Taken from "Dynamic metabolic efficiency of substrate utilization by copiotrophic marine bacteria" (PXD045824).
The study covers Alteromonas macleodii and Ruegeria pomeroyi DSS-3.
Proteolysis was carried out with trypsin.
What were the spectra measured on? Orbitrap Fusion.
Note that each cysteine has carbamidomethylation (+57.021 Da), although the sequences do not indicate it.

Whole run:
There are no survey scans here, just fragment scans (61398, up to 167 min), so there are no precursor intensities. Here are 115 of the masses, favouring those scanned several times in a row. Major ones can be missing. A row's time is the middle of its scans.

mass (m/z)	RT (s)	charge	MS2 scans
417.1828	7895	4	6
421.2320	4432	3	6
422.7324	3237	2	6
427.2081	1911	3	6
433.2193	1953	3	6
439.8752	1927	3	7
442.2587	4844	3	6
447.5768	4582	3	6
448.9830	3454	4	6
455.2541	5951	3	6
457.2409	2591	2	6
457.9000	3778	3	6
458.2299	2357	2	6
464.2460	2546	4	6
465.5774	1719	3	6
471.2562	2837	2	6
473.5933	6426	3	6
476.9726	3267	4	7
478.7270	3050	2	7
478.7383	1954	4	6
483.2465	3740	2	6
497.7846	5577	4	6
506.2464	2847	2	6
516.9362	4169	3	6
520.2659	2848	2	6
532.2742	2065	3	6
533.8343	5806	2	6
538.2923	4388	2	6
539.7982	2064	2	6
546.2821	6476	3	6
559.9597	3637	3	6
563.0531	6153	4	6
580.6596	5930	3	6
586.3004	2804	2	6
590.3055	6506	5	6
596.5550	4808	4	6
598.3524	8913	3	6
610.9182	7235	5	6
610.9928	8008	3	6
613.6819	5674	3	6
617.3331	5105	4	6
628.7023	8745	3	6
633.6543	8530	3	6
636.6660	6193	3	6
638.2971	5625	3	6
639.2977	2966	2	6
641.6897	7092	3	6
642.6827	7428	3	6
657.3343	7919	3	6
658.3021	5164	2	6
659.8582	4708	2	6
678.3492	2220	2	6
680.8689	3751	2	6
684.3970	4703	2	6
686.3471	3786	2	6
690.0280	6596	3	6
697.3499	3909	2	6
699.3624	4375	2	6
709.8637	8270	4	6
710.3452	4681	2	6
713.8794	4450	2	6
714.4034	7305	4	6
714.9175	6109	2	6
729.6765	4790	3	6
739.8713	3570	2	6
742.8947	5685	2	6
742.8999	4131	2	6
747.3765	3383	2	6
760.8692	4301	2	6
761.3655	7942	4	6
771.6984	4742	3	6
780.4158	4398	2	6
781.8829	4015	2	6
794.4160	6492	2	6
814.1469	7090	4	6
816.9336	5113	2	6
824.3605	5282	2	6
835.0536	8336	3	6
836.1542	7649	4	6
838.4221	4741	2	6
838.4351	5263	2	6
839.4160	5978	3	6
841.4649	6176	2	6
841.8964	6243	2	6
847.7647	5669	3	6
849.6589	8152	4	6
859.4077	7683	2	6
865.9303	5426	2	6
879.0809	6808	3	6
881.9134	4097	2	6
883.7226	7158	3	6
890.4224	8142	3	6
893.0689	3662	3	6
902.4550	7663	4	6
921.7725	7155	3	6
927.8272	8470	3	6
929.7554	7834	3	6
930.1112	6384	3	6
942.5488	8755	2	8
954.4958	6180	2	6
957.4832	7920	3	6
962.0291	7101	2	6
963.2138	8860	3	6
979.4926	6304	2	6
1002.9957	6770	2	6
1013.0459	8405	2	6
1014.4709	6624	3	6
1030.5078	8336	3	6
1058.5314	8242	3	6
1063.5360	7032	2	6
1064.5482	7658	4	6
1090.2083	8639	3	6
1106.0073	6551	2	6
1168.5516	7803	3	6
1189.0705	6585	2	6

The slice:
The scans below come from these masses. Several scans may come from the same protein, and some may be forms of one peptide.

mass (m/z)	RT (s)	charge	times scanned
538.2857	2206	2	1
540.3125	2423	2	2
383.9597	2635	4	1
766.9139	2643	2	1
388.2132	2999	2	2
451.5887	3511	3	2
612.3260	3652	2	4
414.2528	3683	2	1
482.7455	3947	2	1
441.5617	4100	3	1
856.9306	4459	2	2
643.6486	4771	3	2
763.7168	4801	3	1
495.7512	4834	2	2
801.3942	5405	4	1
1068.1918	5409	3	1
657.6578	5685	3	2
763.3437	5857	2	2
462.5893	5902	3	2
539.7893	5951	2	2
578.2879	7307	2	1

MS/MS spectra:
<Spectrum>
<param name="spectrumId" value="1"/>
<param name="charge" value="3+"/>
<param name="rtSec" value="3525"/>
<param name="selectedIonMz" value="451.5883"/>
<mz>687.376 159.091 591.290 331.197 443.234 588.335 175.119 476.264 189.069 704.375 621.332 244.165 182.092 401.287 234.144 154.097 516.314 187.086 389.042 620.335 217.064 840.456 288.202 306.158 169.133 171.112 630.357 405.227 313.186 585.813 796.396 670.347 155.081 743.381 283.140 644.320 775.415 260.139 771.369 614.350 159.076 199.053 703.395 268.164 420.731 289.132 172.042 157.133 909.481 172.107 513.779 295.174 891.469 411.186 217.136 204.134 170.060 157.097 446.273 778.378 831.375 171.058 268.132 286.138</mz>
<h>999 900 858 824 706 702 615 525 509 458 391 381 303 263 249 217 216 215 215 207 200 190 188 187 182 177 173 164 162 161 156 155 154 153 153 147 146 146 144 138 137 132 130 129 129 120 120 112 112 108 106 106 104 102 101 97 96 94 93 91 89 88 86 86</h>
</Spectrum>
Assigned peaks: y3-H2O++ = 157.10, b2 = 171.11, y2 = 234.14, y3-H2O = 313.19, y3 = 331.20, y8++ = 420.73, y10++ = 513.78, y13++ = 620.34, y7 = 703.40, y8 = 840.46, b10-H2O = 891.47, b10 = 909.48
Top hit: LGGVSVHTGTIPSK
Est. probability: 99%
Protein: Soluble pyridine nucleotide transhydrogenase (sthA, Q5LLU3)

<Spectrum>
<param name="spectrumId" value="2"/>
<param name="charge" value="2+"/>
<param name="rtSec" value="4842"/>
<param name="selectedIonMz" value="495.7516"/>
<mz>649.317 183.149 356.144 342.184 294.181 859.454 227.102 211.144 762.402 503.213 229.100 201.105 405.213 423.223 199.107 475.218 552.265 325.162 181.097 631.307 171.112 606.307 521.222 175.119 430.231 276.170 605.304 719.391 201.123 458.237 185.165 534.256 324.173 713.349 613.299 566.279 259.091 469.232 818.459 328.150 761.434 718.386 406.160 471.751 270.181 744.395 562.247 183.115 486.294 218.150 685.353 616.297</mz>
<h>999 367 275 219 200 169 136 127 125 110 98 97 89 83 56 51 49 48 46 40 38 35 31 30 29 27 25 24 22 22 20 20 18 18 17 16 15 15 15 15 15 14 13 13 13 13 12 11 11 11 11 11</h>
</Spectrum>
Assigned peaks: int(PI-CO) = 183.15, int(PE-CO) = 199.11, a2 = 201.11, int(PI) = 211.14, int(PE) = 227.10, b2 = 229.10, int(EE) = 259.09, y2-H2O = 276.17, y2 = 294.18, b3-H2O = 324.17, y5++ = 325.16, b3 = 342.18, int(PEE) = 356.14, y3-H2O = 405.21, int(EEF) = 406.16, y3 = 423.22, y7++ = 430.23, int(PEEF) = 503.21, y4-H2O = 534.26, y4 = 552.27, int(PIPEE) = 566.28, y5-H2O = 631.31, y5 = 649.32, int(PIPEEF) = 713.35, y6-H2O = 744.40, y6 = 762.40, y7 = 859.45
Top hit: MPIPEEFK
Est. probability: 99%
Protein: Soluble pyridine nucleotide transhydrogenase (sthA, Q5LLU3)

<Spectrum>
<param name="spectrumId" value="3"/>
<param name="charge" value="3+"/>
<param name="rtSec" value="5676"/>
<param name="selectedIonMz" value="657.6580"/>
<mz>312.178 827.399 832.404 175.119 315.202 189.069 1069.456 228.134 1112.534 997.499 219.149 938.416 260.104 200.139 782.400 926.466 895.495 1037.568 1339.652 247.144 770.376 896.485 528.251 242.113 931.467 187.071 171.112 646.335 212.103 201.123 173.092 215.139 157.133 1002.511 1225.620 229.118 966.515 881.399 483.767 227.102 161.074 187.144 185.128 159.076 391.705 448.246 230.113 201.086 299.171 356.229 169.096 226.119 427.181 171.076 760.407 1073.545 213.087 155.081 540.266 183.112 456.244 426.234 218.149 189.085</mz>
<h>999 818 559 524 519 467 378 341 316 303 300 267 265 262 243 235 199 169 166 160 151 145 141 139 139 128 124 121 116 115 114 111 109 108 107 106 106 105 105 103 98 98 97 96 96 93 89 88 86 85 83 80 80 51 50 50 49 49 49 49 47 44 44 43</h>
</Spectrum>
Assigned peaks: a2 = 161.07, y1 = 175.12, b2 = 189.07, int(GAT-H2O) = 212.10, int(AVG) = 228.13, int(GAT) = 230.11, b3 = 260.10, int(ALN) = 299.17, y2 = 312.18, int(LNLD) = 456.24, y4 = 528.25, y6 = 770.38, y7 = 827.40, y8 = 926.47, y9 = 997.50, y10 = 1112.53, y11 = 1225.62, y12 = 1339.65
Top hit: MGATSALNLDAVGLETDHR
Est. probability: 99%
Protein: Soluble pyridine nucleotide transhydrogenase (sthA, Q5LLU3)
Likely also present: KNIPEEALAAVGETTEPAK (3+, m/z 656.68): y2 = 218.15, y3 = 315.20, b3 = 356.23, y6 = 646.34, b7 = 782.40, y8 = 832.40, y9 = 931.47, y10 = 1002.51, y11 = 1073.55

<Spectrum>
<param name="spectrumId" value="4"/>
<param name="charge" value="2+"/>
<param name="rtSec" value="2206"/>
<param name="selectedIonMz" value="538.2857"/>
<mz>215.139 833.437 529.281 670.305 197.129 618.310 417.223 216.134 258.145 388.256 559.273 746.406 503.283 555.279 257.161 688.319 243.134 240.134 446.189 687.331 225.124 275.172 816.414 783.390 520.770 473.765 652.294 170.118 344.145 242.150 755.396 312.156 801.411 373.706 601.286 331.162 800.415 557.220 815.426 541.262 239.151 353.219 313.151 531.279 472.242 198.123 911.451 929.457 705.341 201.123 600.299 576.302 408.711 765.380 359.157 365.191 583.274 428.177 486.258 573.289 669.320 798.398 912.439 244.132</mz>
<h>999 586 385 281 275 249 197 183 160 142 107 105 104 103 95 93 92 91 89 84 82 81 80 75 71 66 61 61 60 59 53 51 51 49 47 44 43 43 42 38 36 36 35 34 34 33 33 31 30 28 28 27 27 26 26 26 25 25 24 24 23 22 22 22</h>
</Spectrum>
Assigned peaks: int(SK-H2O) = 198.12, int(IS) = 201.12, a2 = 215.14, int(SK) = 216.13, b2-H2O = 225.12, int(LQ) = 242.15, b2 = 243.13, int(KD) = 244.13, y2-H2O = 257.16, y2-NH3 = 258.15, y2 = 275.17, b3-H2O = 312.16, int(SKD-H2O) = 313.15, int(SKD) = 331.16, int(DDL) = 344.15, int(KDD) = 359.16, y6-NH3++ = 365.19, y6++ = 373.71, y3 = 388.26, y7-NH3++ = 408.71, y7++ = 417.22, int(SKDD) = 446.19, int(KDDL) = 472.24, y8++ = 473.77, y4-NH3 = 486.26, y4 = 503.28, precursor-H2O++ = 529.28, b5-H2O = 555.28, b5 = 573.29, y5-H2O = 600.30, y5-NH3 = 601.29, y5 = 618.31, b6-H2O = 670.31, b6 = 688.32, y6 = 746.41, b7-H2O = 783.39, y7-H2O = 815.43, y7-NH3 = 816.41, y7 = 833.44, b8-H2O = 911.45, b8-NH3 = 912.44, b8 = 929.46
Top hit: EISKDDLQK
Est. probability: 99%
Protein: Trigger factor (tig, Q5LR43)

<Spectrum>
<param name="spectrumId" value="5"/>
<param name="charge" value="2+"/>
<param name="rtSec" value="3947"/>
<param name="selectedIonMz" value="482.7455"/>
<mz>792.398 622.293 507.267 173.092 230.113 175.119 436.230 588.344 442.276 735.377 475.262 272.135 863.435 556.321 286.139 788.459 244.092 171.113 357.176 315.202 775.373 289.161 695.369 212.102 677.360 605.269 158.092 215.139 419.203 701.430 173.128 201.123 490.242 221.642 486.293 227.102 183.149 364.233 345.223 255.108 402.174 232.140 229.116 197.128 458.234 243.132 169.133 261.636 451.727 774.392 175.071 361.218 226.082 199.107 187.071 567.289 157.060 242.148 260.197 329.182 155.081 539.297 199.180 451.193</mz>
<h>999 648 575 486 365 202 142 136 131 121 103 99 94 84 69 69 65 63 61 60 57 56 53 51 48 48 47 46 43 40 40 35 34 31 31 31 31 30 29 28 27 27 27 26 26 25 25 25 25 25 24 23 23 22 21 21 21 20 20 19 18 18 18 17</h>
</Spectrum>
Assigned peaks: b2-H2O = 155.08, y1-NH3 = 158.09, int(GL) = 171.11, b2 = 173.09, y1 = 175.12, int(DA) = 187.07, int(LD-CO) = 201.12, b3-H2O = 212.10, int(LD) = 229.12, b3 = 230.11, int(AGL) = 242.15, y2-NH3 = 272.14, int(GLD) = 286.14, y2 = 289.16, int(AGLD) = 357.18, y3-NH3 = 419.20, y3 = 436.23, y4-NH3 = 490.24, y4 = 507.27, y5-NH3 = 605.27, y5 = 622.29, y6 = 735.38, y7-H2O = 774.39, y7-NH3 = 775.37, y7 = 792.40, y8 = 863.44
Top hit: TAGLDAFNR
Est. probability: 99%
Protein: Soluble pyridine nucleotide transhydrogenase (sthA, Q5LLU3)
Likely also present: SSSLLNSVR (2+, m/z 481.77): b2 = 175.07, y3 = 361.22, y4 = 475.26, y5 = 588.34, y6 = 701.43, y7 = 788.46

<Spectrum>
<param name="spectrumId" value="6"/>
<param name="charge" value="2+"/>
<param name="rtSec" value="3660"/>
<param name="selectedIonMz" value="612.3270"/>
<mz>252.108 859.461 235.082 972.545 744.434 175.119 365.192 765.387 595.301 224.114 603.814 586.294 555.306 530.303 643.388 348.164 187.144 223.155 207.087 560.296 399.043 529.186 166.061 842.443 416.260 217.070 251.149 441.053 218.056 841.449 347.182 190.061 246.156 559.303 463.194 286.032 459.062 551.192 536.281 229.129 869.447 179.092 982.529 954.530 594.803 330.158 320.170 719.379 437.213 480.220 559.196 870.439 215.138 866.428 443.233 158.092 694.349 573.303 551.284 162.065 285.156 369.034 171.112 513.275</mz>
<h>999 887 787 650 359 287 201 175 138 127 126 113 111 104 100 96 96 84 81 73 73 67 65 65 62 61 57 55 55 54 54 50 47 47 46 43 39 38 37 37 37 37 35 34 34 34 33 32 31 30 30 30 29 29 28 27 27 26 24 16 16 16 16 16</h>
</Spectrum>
Assigned peaks: y1-NH3 = 158.09, int(GL) = 171.11, y1 = 175.12, int(TL-CO) = 187.14, int(TL) = 215.14, int(HI-CO) = 223.16, a2 = 224.11, y2-NH3 = 229.13, b2-NH3 = 235.08, y2 = 246.16, int(HI) = 251.15, b2 = 252.11, int(LNG) = 285.16, b3-H2O = 347.18, b3-NH3 = 348.16, b3 = 365.19, y4 = 416.26, b4-NH3 = 463.19, b4 = 480.22, y5-NH3 = 513.28, y5 = 530.30, y10++ = 555.31, precursor-NH3++ = 603.81, y6 = 643.39, b6 = 694.35, y7 = 744.43, y8-H2O = 841.45, y8 = 859.46, y9-H2O = 954.53, y9 = 972.55
Top hit: NHIDTLNGLAR
Est. probability: 99%
Protein: Soluble pyridine nucleotide transhydrogenase (sthA, Q5LLU3)

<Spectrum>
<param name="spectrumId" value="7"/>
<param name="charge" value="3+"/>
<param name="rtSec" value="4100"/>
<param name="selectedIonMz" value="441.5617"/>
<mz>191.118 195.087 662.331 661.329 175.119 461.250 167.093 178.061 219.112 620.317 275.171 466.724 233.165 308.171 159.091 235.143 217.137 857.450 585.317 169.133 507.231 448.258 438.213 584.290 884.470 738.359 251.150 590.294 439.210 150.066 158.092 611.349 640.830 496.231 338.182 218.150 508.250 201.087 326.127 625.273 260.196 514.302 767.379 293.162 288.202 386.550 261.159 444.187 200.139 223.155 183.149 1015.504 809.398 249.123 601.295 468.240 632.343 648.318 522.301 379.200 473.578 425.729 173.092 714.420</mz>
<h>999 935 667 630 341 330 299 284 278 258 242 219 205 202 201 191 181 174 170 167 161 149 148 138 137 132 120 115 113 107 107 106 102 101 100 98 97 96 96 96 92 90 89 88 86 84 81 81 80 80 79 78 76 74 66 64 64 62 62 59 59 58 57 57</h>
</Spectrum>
Assigned peaks: a2 = 167.09, b2 = 195.09, y2 = 260.20, y5++ = 293.16, b3 = 308.17, int(HGM) = 326.13, b8++ = 438.21, b4 = 439.21, y4 = 448.26, b9++ = 466.72, a5 = 468.24, b5 = 496.23, y5 = 585.32, b7 = 738.36, y8 = 884.47, y9 = 1015.50
Top hit: GHIMGLEHGMLK
Est. probability: 99%
Protein: Soluble pyridine nucleotide transhydrogenase (sthA, Q5LLU3)
Likely also present: AFAEWGAK (2+, m/z 440.22): y2 = 218.15, b2 = 219.11, y3 = 275.17, y4 = 461.25, y5 = 590.29, y6 = 661.33

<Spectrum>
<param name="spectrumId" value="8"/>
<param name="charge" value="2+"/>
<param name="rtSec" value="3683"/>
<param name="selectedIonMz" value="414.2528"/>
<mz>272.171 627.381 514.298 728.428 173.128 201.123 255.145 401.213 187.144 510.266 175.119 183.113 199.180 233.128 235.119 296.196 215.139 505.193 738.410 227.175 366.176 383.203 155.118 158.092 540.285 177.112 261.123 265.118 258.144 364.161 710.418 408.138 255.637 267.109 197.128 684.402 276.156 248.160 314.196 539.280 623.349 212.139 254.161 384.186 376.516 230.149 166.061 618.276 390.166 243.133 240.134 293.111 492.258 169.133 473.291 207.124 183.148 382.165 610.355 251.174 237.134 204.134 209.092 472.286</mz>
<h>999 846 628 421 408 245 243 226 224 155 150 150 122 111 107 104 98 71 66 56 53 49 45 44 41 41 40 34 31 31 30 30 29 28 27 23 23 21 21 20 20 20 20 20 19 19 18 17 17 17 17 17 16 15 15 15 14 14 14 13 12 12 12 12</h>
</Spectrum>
Assigned peaks: y1-NH3 = 158.09, a2 = 173.13, y1 = 175.12, b2-H2O = 183.11, int(TL-CO) = 187.14, int(TL-H2O) = 197.13, int(LI-CO) = 199.18, b2 = 201.12, int(TL) = 215.14, int(LI) = 227.18, int(IE) = 243.13, y2-H2O = 254.16, y2-NH3 = 255.15, y2 = 272.17, b3-H2O = 296.20, y5++ = 314.20, y3-H2O = 383.20, y3-NH3 = 384.19, y3 = 401.21, y4 = 514.30, y5-NH3 = 610.36, y5 = 627.38, y6-H2O = 710.42, y6 = 728.43
Top hit: VTLIEPR
Est. probability: 75%
Alternative assignments: VTLLEPR 20%
These differ only by I and L, which have the same mass.
Protein: Soluble pyridine nucleotide transhydrogenase (sthA, Q5LLU3)

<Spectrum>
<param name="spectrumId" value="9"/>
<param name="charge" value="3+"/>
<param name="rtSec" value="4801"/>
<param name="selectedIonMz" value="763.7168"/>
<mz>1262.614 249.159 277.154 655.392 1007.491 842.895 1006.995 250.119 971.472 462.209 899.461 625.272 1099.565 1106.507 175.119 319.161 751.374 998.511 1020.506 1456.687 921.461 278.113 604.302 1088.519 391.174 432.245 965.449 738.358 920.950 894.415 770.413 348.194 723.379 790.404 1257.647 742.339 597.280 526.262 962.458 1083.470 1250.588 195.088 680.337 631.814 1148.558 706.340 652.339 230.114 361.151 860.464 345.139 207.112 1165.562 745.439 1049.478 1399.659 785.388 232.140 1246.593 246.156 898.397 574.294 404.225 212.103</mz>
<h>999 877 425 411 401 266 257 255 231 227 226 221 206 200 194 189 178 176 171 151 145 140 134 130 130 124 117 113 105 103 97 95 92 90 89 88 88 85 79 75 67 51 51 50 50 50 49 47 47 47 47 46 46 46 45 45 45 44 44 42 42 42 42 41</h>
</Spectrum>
Assigned peaks: y1 = 175.12, int(GH) = 195.09, int(ATG-H2O) = 212.10, int(ATG) = 230.11, y2 = 232.14, a2 = 249.16, b2 = 277.15, int(ATGD) = 345.14, b3 = 348.19, y12++ = 631.81, y6 = 706.34, y15++ = 785.39, y8 = 894.42, y18++ = 920.95, y19-H2O++ = 962.46, y9 = 965.45, y19++ = 971.47, y20++ = 1007.00, y20++ isotope = 1007.49, b20-H2O++ = 1020.51, b21-NH3++ = 1049.48, y21++ = 1088.52, y11 = 1165.56, y12 = 1262.61, y13 = 1399.66, y14 = 1456.69
Top hit: IYATGDVIGHPSLASTSMQQGR
Est. probability: 99%
Protein: Soluble pyridine nucleotide transhydrogenase (sthA, Q5LLU3)

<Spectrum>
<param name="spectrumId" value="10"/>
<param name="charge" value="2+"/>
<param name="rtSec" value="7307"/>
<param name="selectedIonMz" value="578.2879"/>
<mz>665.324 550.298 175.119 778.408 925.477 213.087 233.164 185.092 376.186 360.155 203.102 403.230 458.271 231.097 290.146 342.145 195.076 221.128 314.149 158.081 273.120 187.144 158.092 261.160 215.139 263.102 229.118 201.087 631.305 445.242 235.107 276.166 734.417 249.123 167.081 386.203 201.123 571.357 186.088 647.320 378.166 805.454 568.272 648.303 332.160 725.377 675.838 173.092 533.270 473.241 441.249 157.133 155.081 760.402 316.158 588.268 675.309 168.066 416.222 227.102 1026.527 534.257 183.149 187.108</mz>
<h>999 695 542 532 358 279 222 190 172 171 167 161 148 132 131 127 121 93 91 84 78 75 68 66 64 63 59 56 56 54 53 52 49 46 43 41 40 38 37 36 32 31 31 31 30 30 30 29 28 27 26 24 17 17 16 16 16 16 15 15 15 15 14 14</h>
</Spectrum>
Assigned peaks: y1-NH3 = 158.09, y1 = 175.12, int(LD-CO) = 201.12, a2 = 203.10, b2-H2O = 213.09, int(TF-CO) = 221.13, int(LD) = 229.12, b2 = 231.10, int(FL-CO) = 233.16, int(DF-CO) = 235.11, int(TF) = 249.12, int(FL) = 261.16, int(DF) = 263.10, y2-NH3 = 273.12, y2 = 290.15, b3-H2O = 360.16, int(FLD) = 376.19, b3 = 378.17, y3-NH3 = 386.20, y3 = 403.23, b4-H2O = 473.24, y4-NH3 = 533.27, y4 = 550.30, b5-H2O = 588.27, y5-H2O = 647.32, y5-NH3 = 648.30, y5 = 665.32, y6-H2O = 760.40, y6 = 778.41, y7 = 925.48, y8 = 1026.53
Top hit: ETFLDFIDR
Est. probability: 99%
Protein: Soluble pyridine nucleotide transhydrogenase (sthA, Q5LLU3)

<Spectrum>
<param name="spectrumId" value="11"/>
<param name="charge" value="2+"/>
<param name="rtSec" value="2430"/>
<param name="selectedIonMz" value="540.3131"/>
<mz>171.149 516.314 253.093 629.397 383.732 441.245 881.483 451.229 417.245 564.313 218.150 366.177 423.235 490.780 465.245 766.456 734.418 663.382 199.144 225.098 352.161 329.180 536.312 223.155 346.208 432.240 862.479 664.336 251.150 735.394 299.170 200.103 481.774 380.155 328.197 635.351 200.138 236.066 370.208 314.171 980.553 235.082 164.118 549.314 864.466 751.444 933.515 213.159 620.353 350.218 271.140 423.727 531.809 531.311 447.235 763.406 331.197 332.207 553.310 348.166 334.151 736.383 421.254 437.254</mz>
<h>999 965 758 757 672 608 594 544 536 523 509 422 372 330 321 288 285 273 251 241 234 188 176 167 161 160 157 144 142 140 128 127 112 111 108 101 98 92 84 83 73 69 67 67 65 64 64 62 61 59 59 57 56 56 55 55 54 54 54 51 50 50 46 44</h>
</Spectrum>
Assigned peaks: a2 = 171.15, b2 = 199.14, int(AQ) = 200.10, y2-H2O = 200.14, int(IV) = 213.16, y2 = 218.15, int(HI-CO) = 223.16, int(DH-CO) = 225.10, int(HI) = 251.15, int(DH) = 253.09, int(AQA) = 271.14, int(VAQ) = 299.17, b3 = 314.17, y3-H2O = 328.20, y3-NH3 = 329.18, y3 = 346.21, int(HIV) = 350.22, int(VDH) = 352.16, int(DHI) = 366.18, int(VAQA) = 370.21, y7++ = 383.73, y4 = 417.25, int(HIVA) = 421.25, a4 = 423.24, y8-H2O++ = 432.24, y8++ = 441.25, b4 = 451.23, int(VDHI) = 465.25, y9-H2O++ = 481.77, y9++ = 490.78, y5 = 516.31, precursor-H2O++ = 531.31, precursor-H2O++ isotope = 531.81, b5 = 564.31, y6 = 629.40, b6 = 663.38, b7 = 734.42, y7 = 766.46, b8 = 862.48, y8 = 881.48, b9 = 933.52, y9 = 980.55
Top hit: VVDHIVAQAK
Est. probability: 99%
Protein: Trigger factor (tig, Q5LR43)

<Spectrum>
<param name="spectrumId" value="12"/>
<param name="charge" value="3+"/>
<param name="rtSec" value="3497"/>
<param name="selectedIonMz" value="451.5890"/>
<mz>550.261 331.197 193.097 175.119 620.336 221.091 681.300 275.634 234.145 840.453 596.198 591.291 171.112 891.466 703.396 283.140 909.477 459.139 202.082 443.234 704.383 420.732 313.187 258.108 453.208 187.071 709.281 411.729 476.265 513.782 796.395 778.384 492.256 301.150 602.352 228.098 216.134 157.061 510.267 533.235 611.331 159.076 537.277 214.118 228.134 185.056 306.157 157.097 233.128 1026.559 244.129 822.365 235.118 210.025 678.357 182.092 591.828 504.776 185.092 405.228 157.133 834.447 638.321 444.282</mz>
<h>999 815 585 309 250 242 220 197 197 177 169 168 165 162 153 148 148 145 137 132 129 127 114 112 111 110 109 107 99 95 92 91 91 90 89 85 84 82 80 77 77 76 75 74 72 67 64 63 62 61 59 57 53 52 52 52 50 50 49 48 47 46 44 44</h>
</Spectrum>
Same precursor as scan 1 and at about the same time. The peaks in common include that scan's b10, y2, y3, y7, y8, y8++, y10++ and y13++.
Assigned peaks: y3-H2O++ = 157.10, b2 = 171.11, int(GGV) = 214.12, y2-H2O = 216.13, b3 = 228.13, y2 = 234.15, int(GVS) = 244.13, int(GGVS) = 301.15, y3-H2O = 313.19, y3 = 331.20, y8-H2O++ = 411.73, y8++ = 420.73, y4 = 444.28, y10-H2O++ = 504.78, y10++ = 513.78, y12++ = 591.83, y6 = 602.35, y13-H2O++ = 611.33, y13++ = 620.34, y7 = 703.40, y8 = 840.45, b10-H2O = 891.47, b10 = 909.48, y10 = 1026.56
Top hit: LGGVSVHTGTIPSK
Est. probability: 99%
Protein: Soluble pyridine nucleotide transhydrogenase (sthA, Q5LLU3)

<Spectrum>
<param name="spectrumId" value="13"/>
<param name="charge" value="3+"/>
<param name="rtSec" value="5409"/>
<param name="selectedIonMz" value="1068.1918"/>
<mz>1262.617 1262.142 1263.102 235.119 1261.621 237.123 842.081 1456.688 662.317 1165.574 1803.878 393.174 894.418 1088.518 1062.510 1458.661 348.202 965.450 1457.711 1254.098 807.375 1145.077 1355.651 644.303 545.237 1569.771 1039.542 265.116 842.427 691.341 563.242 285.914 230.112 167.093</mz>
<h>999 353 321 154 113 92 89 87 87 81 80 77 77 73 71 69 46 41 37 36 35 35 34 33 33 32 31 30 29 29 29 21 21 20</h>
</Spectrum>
Against scan 9, this peptide measures about 913.42 Da heavier. The peaks in common include scan 9's y8, y9, y11, y12, y14 and y21++. Shifted by that mass: that scan's b3 to 1261.62 (b11 here).
Assigned peaks: int(QT) = 230.11, int(PH) = 235.12, a2 = 237.12, b2 = 265.12, int(PHI) = 348.20, b3 = 393.17, b5-H2O = 563.24, b6-H2O = 662.32, y13-H2O++ = 691.34, y7 = 807.38, y8 = 894.42, y9 = 965.45, precursor-NH3+++ = 1062.51, y21++ = 1088.52, y22++ = 1145.08, y11 = 1165.57, b11 = 1261.62, y24++ = 1262.14, y12 = 1262.62, y14 = 1456.69, y15 = 1569.77, b17 = 1803.88
Top hit: TYQTSVPHIYATGDVIGHPSLASTSMQQGR
Est. probability: 90%
Protein: Soluble pyridine nucleotide transhydrogenase (sthA, Q5LLU3)

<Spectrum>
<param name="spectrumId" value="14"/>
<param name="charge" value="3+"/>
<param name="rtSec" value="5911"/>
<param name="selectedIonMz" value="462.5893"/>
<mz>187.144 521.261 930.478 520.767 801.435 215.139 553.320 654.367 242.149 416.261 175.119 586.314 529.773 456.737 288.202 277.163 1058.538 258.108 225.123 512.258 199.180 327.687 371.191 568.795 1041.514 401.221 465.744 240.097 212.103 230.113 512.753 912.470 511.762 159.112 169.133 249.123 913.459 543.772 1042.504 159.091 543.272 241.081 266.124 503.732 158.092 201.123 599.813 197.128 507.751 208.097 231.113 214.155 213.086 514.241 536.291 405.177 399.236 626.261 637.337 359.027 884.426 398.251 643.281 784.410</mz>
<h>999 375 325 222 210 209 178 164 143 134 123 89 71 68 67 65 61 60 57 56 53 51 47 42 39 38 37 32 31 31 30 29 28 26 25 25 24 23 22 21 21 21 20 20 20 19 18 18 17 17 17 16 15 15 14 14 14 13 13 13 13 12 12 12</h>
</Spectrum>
Assigned peaks: y1-NH3 = 158.09, y1 = 175.12, a2 = 187.14, b2-H2O = 197.13, int(IQ-CO) = 214.16, b2 = 215.14, int(QE-CO) = 230.11, int(FT-H2O) = 231.11, int(QE-H2O) = 240.10, int(IQ) = 242.15, int(FT) = 249.12, int(QE) = 258.11, int(HQ) = 266.12, y4++ = 277.16, y2 = 288.20, y5++ = 327.69, int(IQE) = 371.19, y3-H2O = 398.25, y3-NH3 = 399.24, y6++ = 401.22, int(QEF) = 405.18, y3 = 416.26, y7-H2O++ = 456.74, y7++ = 465.74, int(FTHQ) = 514.24, y8-H2O++ = 520.77, y8-NH3++ = 521.26, y8++ = 529.77, y4-NH3 = 536.29, y4 = 553.32, y9++ = 586.31, y5-NH3 = 637.34, y5 = 654.37, y6-NH3 = 784.41, y6 = 801.44, y7-H2O = 912.47, y7-NH3 = 913.46, y7 = 930.48, y8-NH3 = 1041.51, y8 = 1058.54
Top hit: TLIQEFTHQIR
Est. probability: 99%
Protein: Soluble pyridine nucleotide transhydrogenase (sthA, Q5LLU3)

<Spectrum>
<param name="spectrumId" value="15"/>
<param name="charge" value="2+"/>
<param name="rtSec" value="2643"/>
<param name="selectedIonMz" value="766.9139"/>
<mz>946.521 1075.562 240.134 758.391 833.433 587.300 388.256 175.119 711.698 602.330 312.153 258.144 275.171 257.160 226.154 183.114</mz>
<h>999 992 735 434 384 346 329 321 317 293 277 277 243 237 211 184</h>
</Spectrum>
Relative to scan 4, this peptide measures about 457.26 Da heavier. The peaks in common include scan 4's y2, y3 and y7. Shifted by that mass, divided by the ion's charge: that scan's y5 to 1075.56 (y9 here), y6++ to 602.33 (y10++ here).
Assigned peaks: b2-H2O = 183.11, y2-H2O = 257.16, y2-NH3 = 258.14, y2 = 275.17, b3-H2O = 312.15, y3 = 388.26, b5 = 587.30, y10++ = 602.33, precursor-NH3++ = 758.39, y7 = 833.43, y8 = 946.52, y9 = 1075.56
Top hit: VTEKEISKDDLQK
Est. probability: 99%
Protein: Trigger factor (tig, Q5LR43)

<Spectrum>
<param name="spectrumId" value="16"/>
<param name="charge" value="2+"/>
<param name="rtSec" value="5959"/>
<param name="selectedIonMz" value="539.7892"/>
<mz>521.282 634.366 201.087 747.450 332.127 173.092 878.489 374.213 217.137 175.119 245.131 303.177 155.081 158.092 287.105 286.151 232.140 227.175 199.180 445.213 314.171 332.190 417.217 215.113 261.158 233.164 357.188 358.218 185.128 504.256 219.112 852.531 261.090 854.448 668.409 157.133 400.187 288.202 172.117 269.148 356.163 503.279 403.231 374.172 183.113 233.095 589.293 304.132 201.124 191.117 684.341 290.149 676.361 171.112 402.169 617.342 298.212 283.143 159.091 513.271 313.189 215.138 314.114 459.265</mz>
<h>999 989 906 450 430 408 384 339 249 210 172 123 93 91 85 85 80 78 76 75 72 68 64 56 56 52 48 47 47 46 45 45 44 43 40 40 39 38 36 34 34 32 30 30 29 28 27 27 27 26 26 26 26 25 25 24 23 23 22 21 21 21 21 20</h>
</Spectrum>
Assigned peaks: y1-NH3 = 158.09, a2 = 173.09, y1 = 175.12, int(FA-CO) = 191.12, int(LL-CO) = 199.18, b2 = 201.09, y2-NH3 = 215.11, int(ML-CO) = 217.14, int(FA) = 219.11, int(LL) = 227.18, y2 = 232.14, int(EM-CO) = 233.10, int(LF-CO) = 233.16, int(ML) = 245.13, int(EM) = 261.09, int(LF) = 261.16, y3-NH3 = 286.15, int(FAA) = 290.15, y3 = 303.18, a3 = 304.13, b3-H2O = 314.11, b3 = 332.13, int(EML-H2O) = 356.16, y4-NH3 = 357.19, int(MLL) = 358.22, int(EML) = 374.17, y4 = 374.21, int(LFAA) = 403.23, a4 = 417.22, b4 = 445.21, y5-NH3 = 504.26, y5 = 521.28, y6-NH3 = 617.34, y6 = 634.37, y7 = 747.45, y8 = 878.49
Top hit: AEMLLFAAGR
Est. probability: 99%
Protein: Soluble pyridine nucleotide transhydrogenase (sthA, Q5LLU3)

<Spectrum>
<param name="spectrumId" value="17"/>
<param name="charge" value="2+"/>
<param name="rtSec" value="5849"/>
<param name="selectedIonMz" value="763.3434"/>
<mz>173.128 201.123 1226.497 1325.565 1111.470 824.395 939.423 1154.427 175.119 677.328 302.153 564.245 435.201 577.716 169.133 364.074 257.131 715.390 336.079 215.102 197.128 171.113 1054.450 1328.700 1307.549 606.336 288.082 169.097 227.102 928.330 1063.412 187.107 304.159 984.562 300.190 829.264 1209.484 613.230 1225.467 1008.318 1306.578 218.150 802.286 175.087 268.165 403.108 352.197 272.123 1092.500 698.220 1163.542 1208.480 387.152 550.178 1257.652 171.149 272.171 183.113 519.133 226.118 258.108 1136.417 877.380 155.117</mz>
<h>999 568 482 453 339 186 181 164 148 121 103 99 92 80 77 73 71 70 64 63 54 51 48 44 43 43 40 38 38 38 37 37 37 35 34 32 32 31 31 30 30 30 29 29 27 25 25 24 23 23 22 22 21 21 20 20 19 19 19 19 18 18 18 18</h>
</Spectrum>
Assigned peaks: a2 = 173.13, y1 = 175.12, b2-H2O = 183.11, int(VD-CO) = 187.11, b2 = 201.12, int(VD) = 215.10, int(VDG) = 272.12, int(DGD) = 288.08, b3 = 300.19, y2 = 304.16, int(VDGD) = 387.15, int(DGDD) = 403.11, y3 = 435.20, y4 = 564.25, y5 = 677.33, y6 = 824.40, y7 = 939.42, y8 = 1054.45, y9 = 1111.47, y10-H2O = 1208.48, y10-H2O isotope = 1209.48, y10 = 1226.50, y11-H2O = 1307.55, y11 = 1325.57
Top hit: TVVDGDDFLEMER
Est. probability: 99%
Protein: Soluble pyridine nucleotide transhydrogenase (sthA, Q5LLU3)

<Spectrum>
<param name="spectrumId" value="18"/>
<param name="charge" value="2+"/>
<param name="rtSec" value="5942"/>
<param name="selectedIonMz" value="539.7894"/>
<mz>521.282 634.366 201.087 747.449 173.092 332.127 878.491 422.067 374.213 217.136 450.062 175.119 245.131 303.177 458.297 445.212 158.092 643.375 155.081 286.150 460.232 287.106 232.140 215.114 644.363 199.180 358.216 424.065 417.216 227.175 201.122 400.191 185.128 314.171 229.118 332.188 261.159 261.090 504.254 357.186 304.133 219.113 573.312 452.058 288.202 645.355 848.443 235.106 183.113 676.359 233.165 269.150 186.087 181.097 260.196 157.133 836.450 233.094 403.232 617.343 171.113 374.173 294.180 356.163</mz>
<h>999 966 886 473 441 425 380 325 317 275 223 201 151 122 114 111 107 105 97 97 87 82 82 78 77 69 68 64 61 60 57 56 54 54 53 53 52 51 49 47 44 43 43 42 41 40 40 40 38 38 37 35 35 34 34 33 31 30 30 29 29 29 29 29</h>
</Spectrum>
Same precursor as scan 16 and at about the same time. Recurring here: that scan's y1, y2, y3, y4, y5, y6, y7 and y8.
Assigned peaks: y1-NH3 = 158.09, a2 = 173.09, y1 = 175.12, int(LL-CO) = 199.18, b2 = 201.09, y2-NH3 = 215.11, int(ML-CO) = 217.14, int(FA) = 219.11, int(LL) = 227.18, y2 = 232.14, int(EM-CO) = 233.09, int(LF-CO) = 233.17, int(ML) = 245.13, int(EM) = 261.09, int(LF) = 261.16, y3-NH3 = 286.15, y3 = 303.18, a3 = 304.13, b3 = 332.13, int(EML-H2O) = 356.16, y4-NH3 = 357.19, int(MLL) = 358.22, int(EML) = 374.17, y4 = 374.21, int(LFAA) = 403.23, a4 = 417.22, b4 = 445.21, y5-NH3 = 504.25, y5 = 521.28, y6-NH3 = 617.34, y6 = 634.37, y7 = 747.45, y8 = 878.49
Top hit: AEMLLFAAGR
Est. probability: 99%
Protein: Soluble pyridine nucleotide transhydrogenase (sthA, Q5LLU3)

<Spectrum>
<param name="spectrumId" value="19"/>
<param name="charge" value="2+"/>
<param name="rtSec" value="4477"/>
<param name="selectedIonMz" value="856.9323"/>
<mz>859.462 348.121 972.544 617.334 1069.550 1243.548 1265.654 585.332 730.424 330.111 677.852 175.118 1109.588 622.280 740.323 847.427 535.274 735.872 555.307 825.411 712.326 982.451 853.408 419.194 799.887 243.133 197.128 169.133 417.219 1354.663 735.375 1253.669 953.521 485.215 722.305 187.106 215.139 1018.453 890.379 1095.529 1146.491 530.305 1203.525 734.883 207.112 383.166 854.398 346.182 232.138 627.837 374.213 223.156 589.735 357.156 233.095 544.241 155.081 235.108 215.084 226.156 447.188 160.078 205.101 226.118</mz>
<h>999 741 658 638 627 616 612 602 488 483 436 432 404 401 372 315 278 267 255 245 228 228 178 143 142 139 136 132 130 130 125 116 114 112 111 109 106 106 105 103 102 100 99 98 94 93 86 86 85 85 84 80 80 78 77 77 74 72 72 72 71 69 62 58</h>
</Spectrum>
Assigned peaks: y1 = 175.12, a2 = 215.14, y2 = 232.14, b2 = 243.13, y3 = 346.18, int(TGSH) = 383.17, y4 = 417.22, y5 = 530.31, y10++ = 555.31, y6 = 617.33, y13++ = 677.85, a7 = 712.33, b7-H2O = 722.31, y7 = 730.42, y14++ = 735.38, y14++ isotope = 735.87, b7 = 740.32, y15++ = 799.89, a8 = 825.41, precursor-H2O++ = 847.43, b8 = 853.41, y8 = 859.46, y9 = 972.54, b9 = 982.45, b10 = 1095.53, y10 = 1109.59, y12 = 1253.67
Top hit: IEDTGSHIEISLANGR picked at isotope +1
Est. probability: 99%
Protein: Soluble pyridine nucleotide transhydrogenase (sthA, Q5LLU3)

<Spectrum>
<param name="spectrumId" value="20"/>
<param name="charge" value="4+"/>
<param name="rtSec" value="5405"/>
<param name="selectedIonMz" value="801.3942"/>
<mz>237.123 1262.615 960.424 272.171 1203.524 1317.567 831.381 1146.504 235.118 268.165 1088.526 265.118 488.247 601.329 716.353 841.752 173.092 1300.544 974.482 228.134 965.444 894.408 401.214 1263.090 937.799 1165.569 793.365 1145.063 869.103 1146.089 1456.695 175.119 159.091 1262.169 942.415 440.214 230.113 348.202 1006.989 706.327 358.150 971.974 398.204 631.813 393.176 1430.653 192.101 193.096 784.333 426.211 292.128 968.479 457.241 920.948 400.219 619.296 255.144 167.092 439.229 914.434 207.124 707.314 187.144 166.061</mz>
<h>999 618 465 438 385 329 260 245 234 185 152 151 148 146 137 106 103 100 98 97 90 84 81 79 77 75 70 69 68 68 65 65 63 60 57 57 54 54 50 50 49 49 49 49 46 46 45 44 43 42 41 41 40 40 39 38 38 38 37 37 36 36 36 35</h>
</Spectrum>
Same neutral mass as scan 13, in a different charge state and at about the same time. Shared peaks include that scan's b3, y8, y9, y11, y12, y14, y21++ and y22++.
Assigned peaks: y1 = 175.12, int(ATG) = 230.11, a2 = 237.12, b2 = 265.12, int(PHI) = 348.20, b3 = 393.18, y5 = 619.30, y12++ = 631.81, y6 = 706.33, y24+++ = 841.75, y8 = 894.41, b8 = 914.43, y18++ = 920.95, y9 = 965.44, y20++ = 1006.99, y21++ = 1088.53, y22++ = 1145.06, y11 = 1165.57, y12 = 1262.62, y14 = 1456.70
Top hit: TYQTSVPHIYATGDVIGHPSLASTSMQQGR
Est. probability: 99%
Protein: Soluble pyridine nucleotide transhydrogenase (sthA, Q5LLU3)
Likely also present: ATINGWEDDLSEPR (2+, m/z 801.87): b2 = 173.09, y2 = 272.17, b4 = 400.22, y3 = 401.21, b5 = 457.24, y4 = 488.25, y5 = 601.33, y6 = 716.35, y7 = 831.38, y8 = 960.42, y9 = 1146.50, y10 = 1203.52, y11 = 1317.57, y12 = 1430.65

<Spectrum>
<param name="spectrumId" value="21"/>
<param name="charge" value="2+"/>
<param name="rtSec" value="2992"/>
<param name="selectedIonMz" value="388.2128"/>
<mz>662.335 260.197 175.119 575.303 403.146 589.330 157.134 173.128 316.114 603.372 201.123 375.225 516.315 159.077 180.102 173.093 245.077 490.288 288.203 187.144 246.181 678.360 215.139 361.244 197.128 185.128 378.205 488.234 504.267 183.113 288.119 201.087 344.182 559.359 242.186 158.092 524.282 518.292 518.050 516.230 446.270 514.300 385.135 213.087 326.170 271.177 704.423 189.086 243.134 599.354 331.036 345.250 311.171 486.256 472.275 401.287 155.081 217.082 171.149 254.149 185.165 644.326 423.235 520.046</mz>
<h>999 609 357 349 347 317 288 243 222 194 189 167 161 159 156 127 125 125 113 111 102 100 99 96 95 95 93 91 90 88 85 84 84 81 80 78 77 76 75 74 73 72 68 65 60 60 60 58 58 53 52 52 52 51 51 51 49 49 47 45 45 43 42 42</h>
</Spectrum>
Assigned peaks: a2 = 173.13, b2-H2O = 183.11, b2 = 201.12, y2-H2O = 242.19, b3-H2O = 254.15, y2 = 260.20, int(SAE) = 288.12, int(AED) = 316.11, y3 = 375.23, int(SAED) = 403.15, y4-H2O = 486.26, a5 = 488.23, y4 = 504.27, b5 = 516.23, y5 = 575.30, y6-H2O = 644.33, y6 = 662.34
Top hit: ISAEDLK
Est. probability: 99%
Protein: Soluble pyridine nucleotide transhydrogenase (sthA, Q5LLU3)

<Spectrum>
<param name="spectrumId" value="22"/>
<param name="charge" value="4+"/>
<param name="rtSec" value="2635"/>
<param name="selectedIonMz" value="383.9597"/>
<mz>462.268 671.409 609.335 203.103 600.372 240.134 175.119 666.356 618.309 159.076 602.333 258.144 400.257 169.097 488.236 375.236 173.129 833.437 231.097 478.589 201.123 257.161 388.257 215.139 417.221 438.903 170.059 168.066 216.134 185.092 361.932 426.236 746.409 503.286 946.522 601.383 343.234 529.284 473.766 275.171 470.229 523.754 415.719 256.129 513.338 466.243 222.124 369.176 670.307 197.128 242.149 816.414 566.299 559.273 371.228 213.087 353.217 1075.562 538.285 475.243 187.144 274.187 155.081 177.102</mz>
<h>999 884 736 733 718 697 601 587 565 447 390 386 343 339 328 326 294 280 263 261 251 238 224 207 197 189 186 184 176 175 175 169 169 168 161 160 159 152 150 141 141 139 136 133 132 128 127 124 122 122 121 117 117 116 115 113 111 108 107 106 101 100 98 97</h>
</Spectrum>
Same neutral mass as scan 15, in a different charge state and at about the same time. Shared peaks include that scan's y2, y3, y7, y8, y9 and y10++.
Assigned peaks: a2 = 173.13, b2 = 201.12, y2-H2O = 257.16, y2-NH3 = 258.14, y2 = 275.17, y3-NH3 = 371.23, y3 = 388.26, y7++ = 417.22, y8++ = 473.77, y12+++ = 478.59, int(TEKE) = 488.24, y4 = 503.29, y9-H2O++ = 529.28, y9++ = 538.29, y10++ = 602.33, y5 = 618.31, y6 = 746.41, y7-NH3 = 816.41, y7 = 833.44, y8 = 946.52, y9 = 1075.56
Top hit: VTEKEISKDDLQK
Est. probability: 99%
Protein: Trigger factor (tig, Q5LR43)

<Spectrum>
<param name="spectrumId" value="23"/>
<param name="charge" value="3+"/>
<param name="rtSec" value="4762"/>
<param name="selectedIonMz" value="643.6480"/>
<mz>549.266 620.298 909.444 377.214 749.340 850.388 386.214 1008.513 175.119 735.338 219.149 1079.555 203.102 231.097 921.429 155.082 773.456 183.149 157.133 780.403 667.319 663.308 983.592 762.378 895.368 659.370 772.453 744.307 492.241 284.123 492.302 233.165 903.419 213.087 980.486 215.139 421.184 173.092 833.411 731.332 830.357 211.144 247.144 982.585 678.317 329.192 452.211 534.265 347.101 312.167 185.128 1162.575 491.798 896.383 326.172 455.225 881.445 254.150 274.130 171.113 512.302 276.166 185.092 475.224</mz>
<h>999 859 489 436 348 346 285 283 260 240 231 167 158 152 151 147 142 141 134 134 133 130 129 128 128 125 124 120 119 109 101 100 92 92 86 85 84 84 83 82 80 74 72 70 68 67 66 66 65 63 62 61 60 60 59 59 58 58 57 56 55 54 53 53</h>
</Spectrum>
Assigned peaks: int(GP) = 155.08, int(VA) = 171.11, int(AT) = 173.09, y1 = 175.12, int(TT-H2O) = 185.09, int(TT) = 203.10, int(TE-H2O) = 213.09, a2 = 219.15, int(TE) = 231.10, b2 = 247.14, int(VGP) = 254.15, y2 = 276.17, y3 = 377.21, int(GPHE) = 421.18, y9-H2O++ = 452.21, b8++ = 455.23, y4 = 492.24, y5 = 549.27, y6 = 620.30, b6 = 667.32, y7-H2O = 731.33, y7 = 749.34, b7 = 780.40, y8 = 850.39, a8 = 881.45, y9-H2O = 903.42, b8 = 909.44, y9 = 921.43, b9 = 1008.51, b10 = 1079.56
Top hit: FVGPHEIEVATEAGDTTR
Est. probability: 99%
Protein: Soluble pyridine nucleotide transhydrogenase (sthA, Q5LLU3)

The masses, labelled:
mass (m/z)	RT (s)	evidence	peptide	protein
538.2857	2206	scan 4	EISKDDLQK	tig
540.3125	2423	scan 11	VVDHIVAQAK	tig
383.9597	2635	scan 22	VTEKEISKDDLQK	tig
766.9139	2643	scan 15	VTEKEISKDDLQK	tig
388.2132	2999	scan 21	ISAEDLK	sthA
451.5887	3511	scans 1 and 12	LGGVSVHTGTIPSK	sthA
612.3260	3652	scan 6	NHIDTLNGLAR	sthA
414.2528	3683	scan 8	VTLIEPR (I or L uncertain)	sthA
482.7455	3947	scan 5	TAGLDAFNR	sthA
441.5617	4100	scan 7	GHIMGLEHGMLK	sthA
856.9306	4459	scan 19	IEDTGSHIEISLANGR picked at isotope +1	sthA
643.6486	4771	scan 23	FVGPHEIEVATEAGDTTR	sthA
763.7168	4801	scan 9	IYATGDVIGHPSLASTSMQQGR	sthA
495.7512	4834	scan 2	MPIPEEFK	sthA
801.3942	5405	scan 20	TYQTSVPHIYATGDVIGHPSLASTSMQQGR	sthA
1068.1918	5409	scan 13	TYQTSVPHIYATGDVIGHPSLASTSMQQGR	sthA
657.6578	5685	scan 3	MGATSALNLDAVGLETDHR	sthA
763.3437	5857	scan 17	TVVDGDDFLEMER	sthA
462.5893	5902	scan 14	TLIQEFTHQIR	sthA
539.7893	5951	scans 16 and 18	AEMLLFAAGR	sthA
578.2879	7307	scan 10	ETFLDFIDR	sthA

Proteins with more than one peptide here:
- Scans 1, 2, 3, 5, 6, 7, 8, 9, 10, 12, 13, 14, 16, 17, 18, 19, 20, 21 and 23: 16 peptides of Soluble pyridine nucleotide transhydrogenase (sthA, Q5LLU3). These scans cover residues 40-53, 81-87, 108-136, 162-174, 202-228, 243-258, 262-290, 299-328, 386-397 and 453-469 of its 475 residues.
- Scans 4, 11, 15 and 22: 3 peptides of Trigger factor (tig, Q5LR43). These scans cover residues 413-435 of its 443 residues.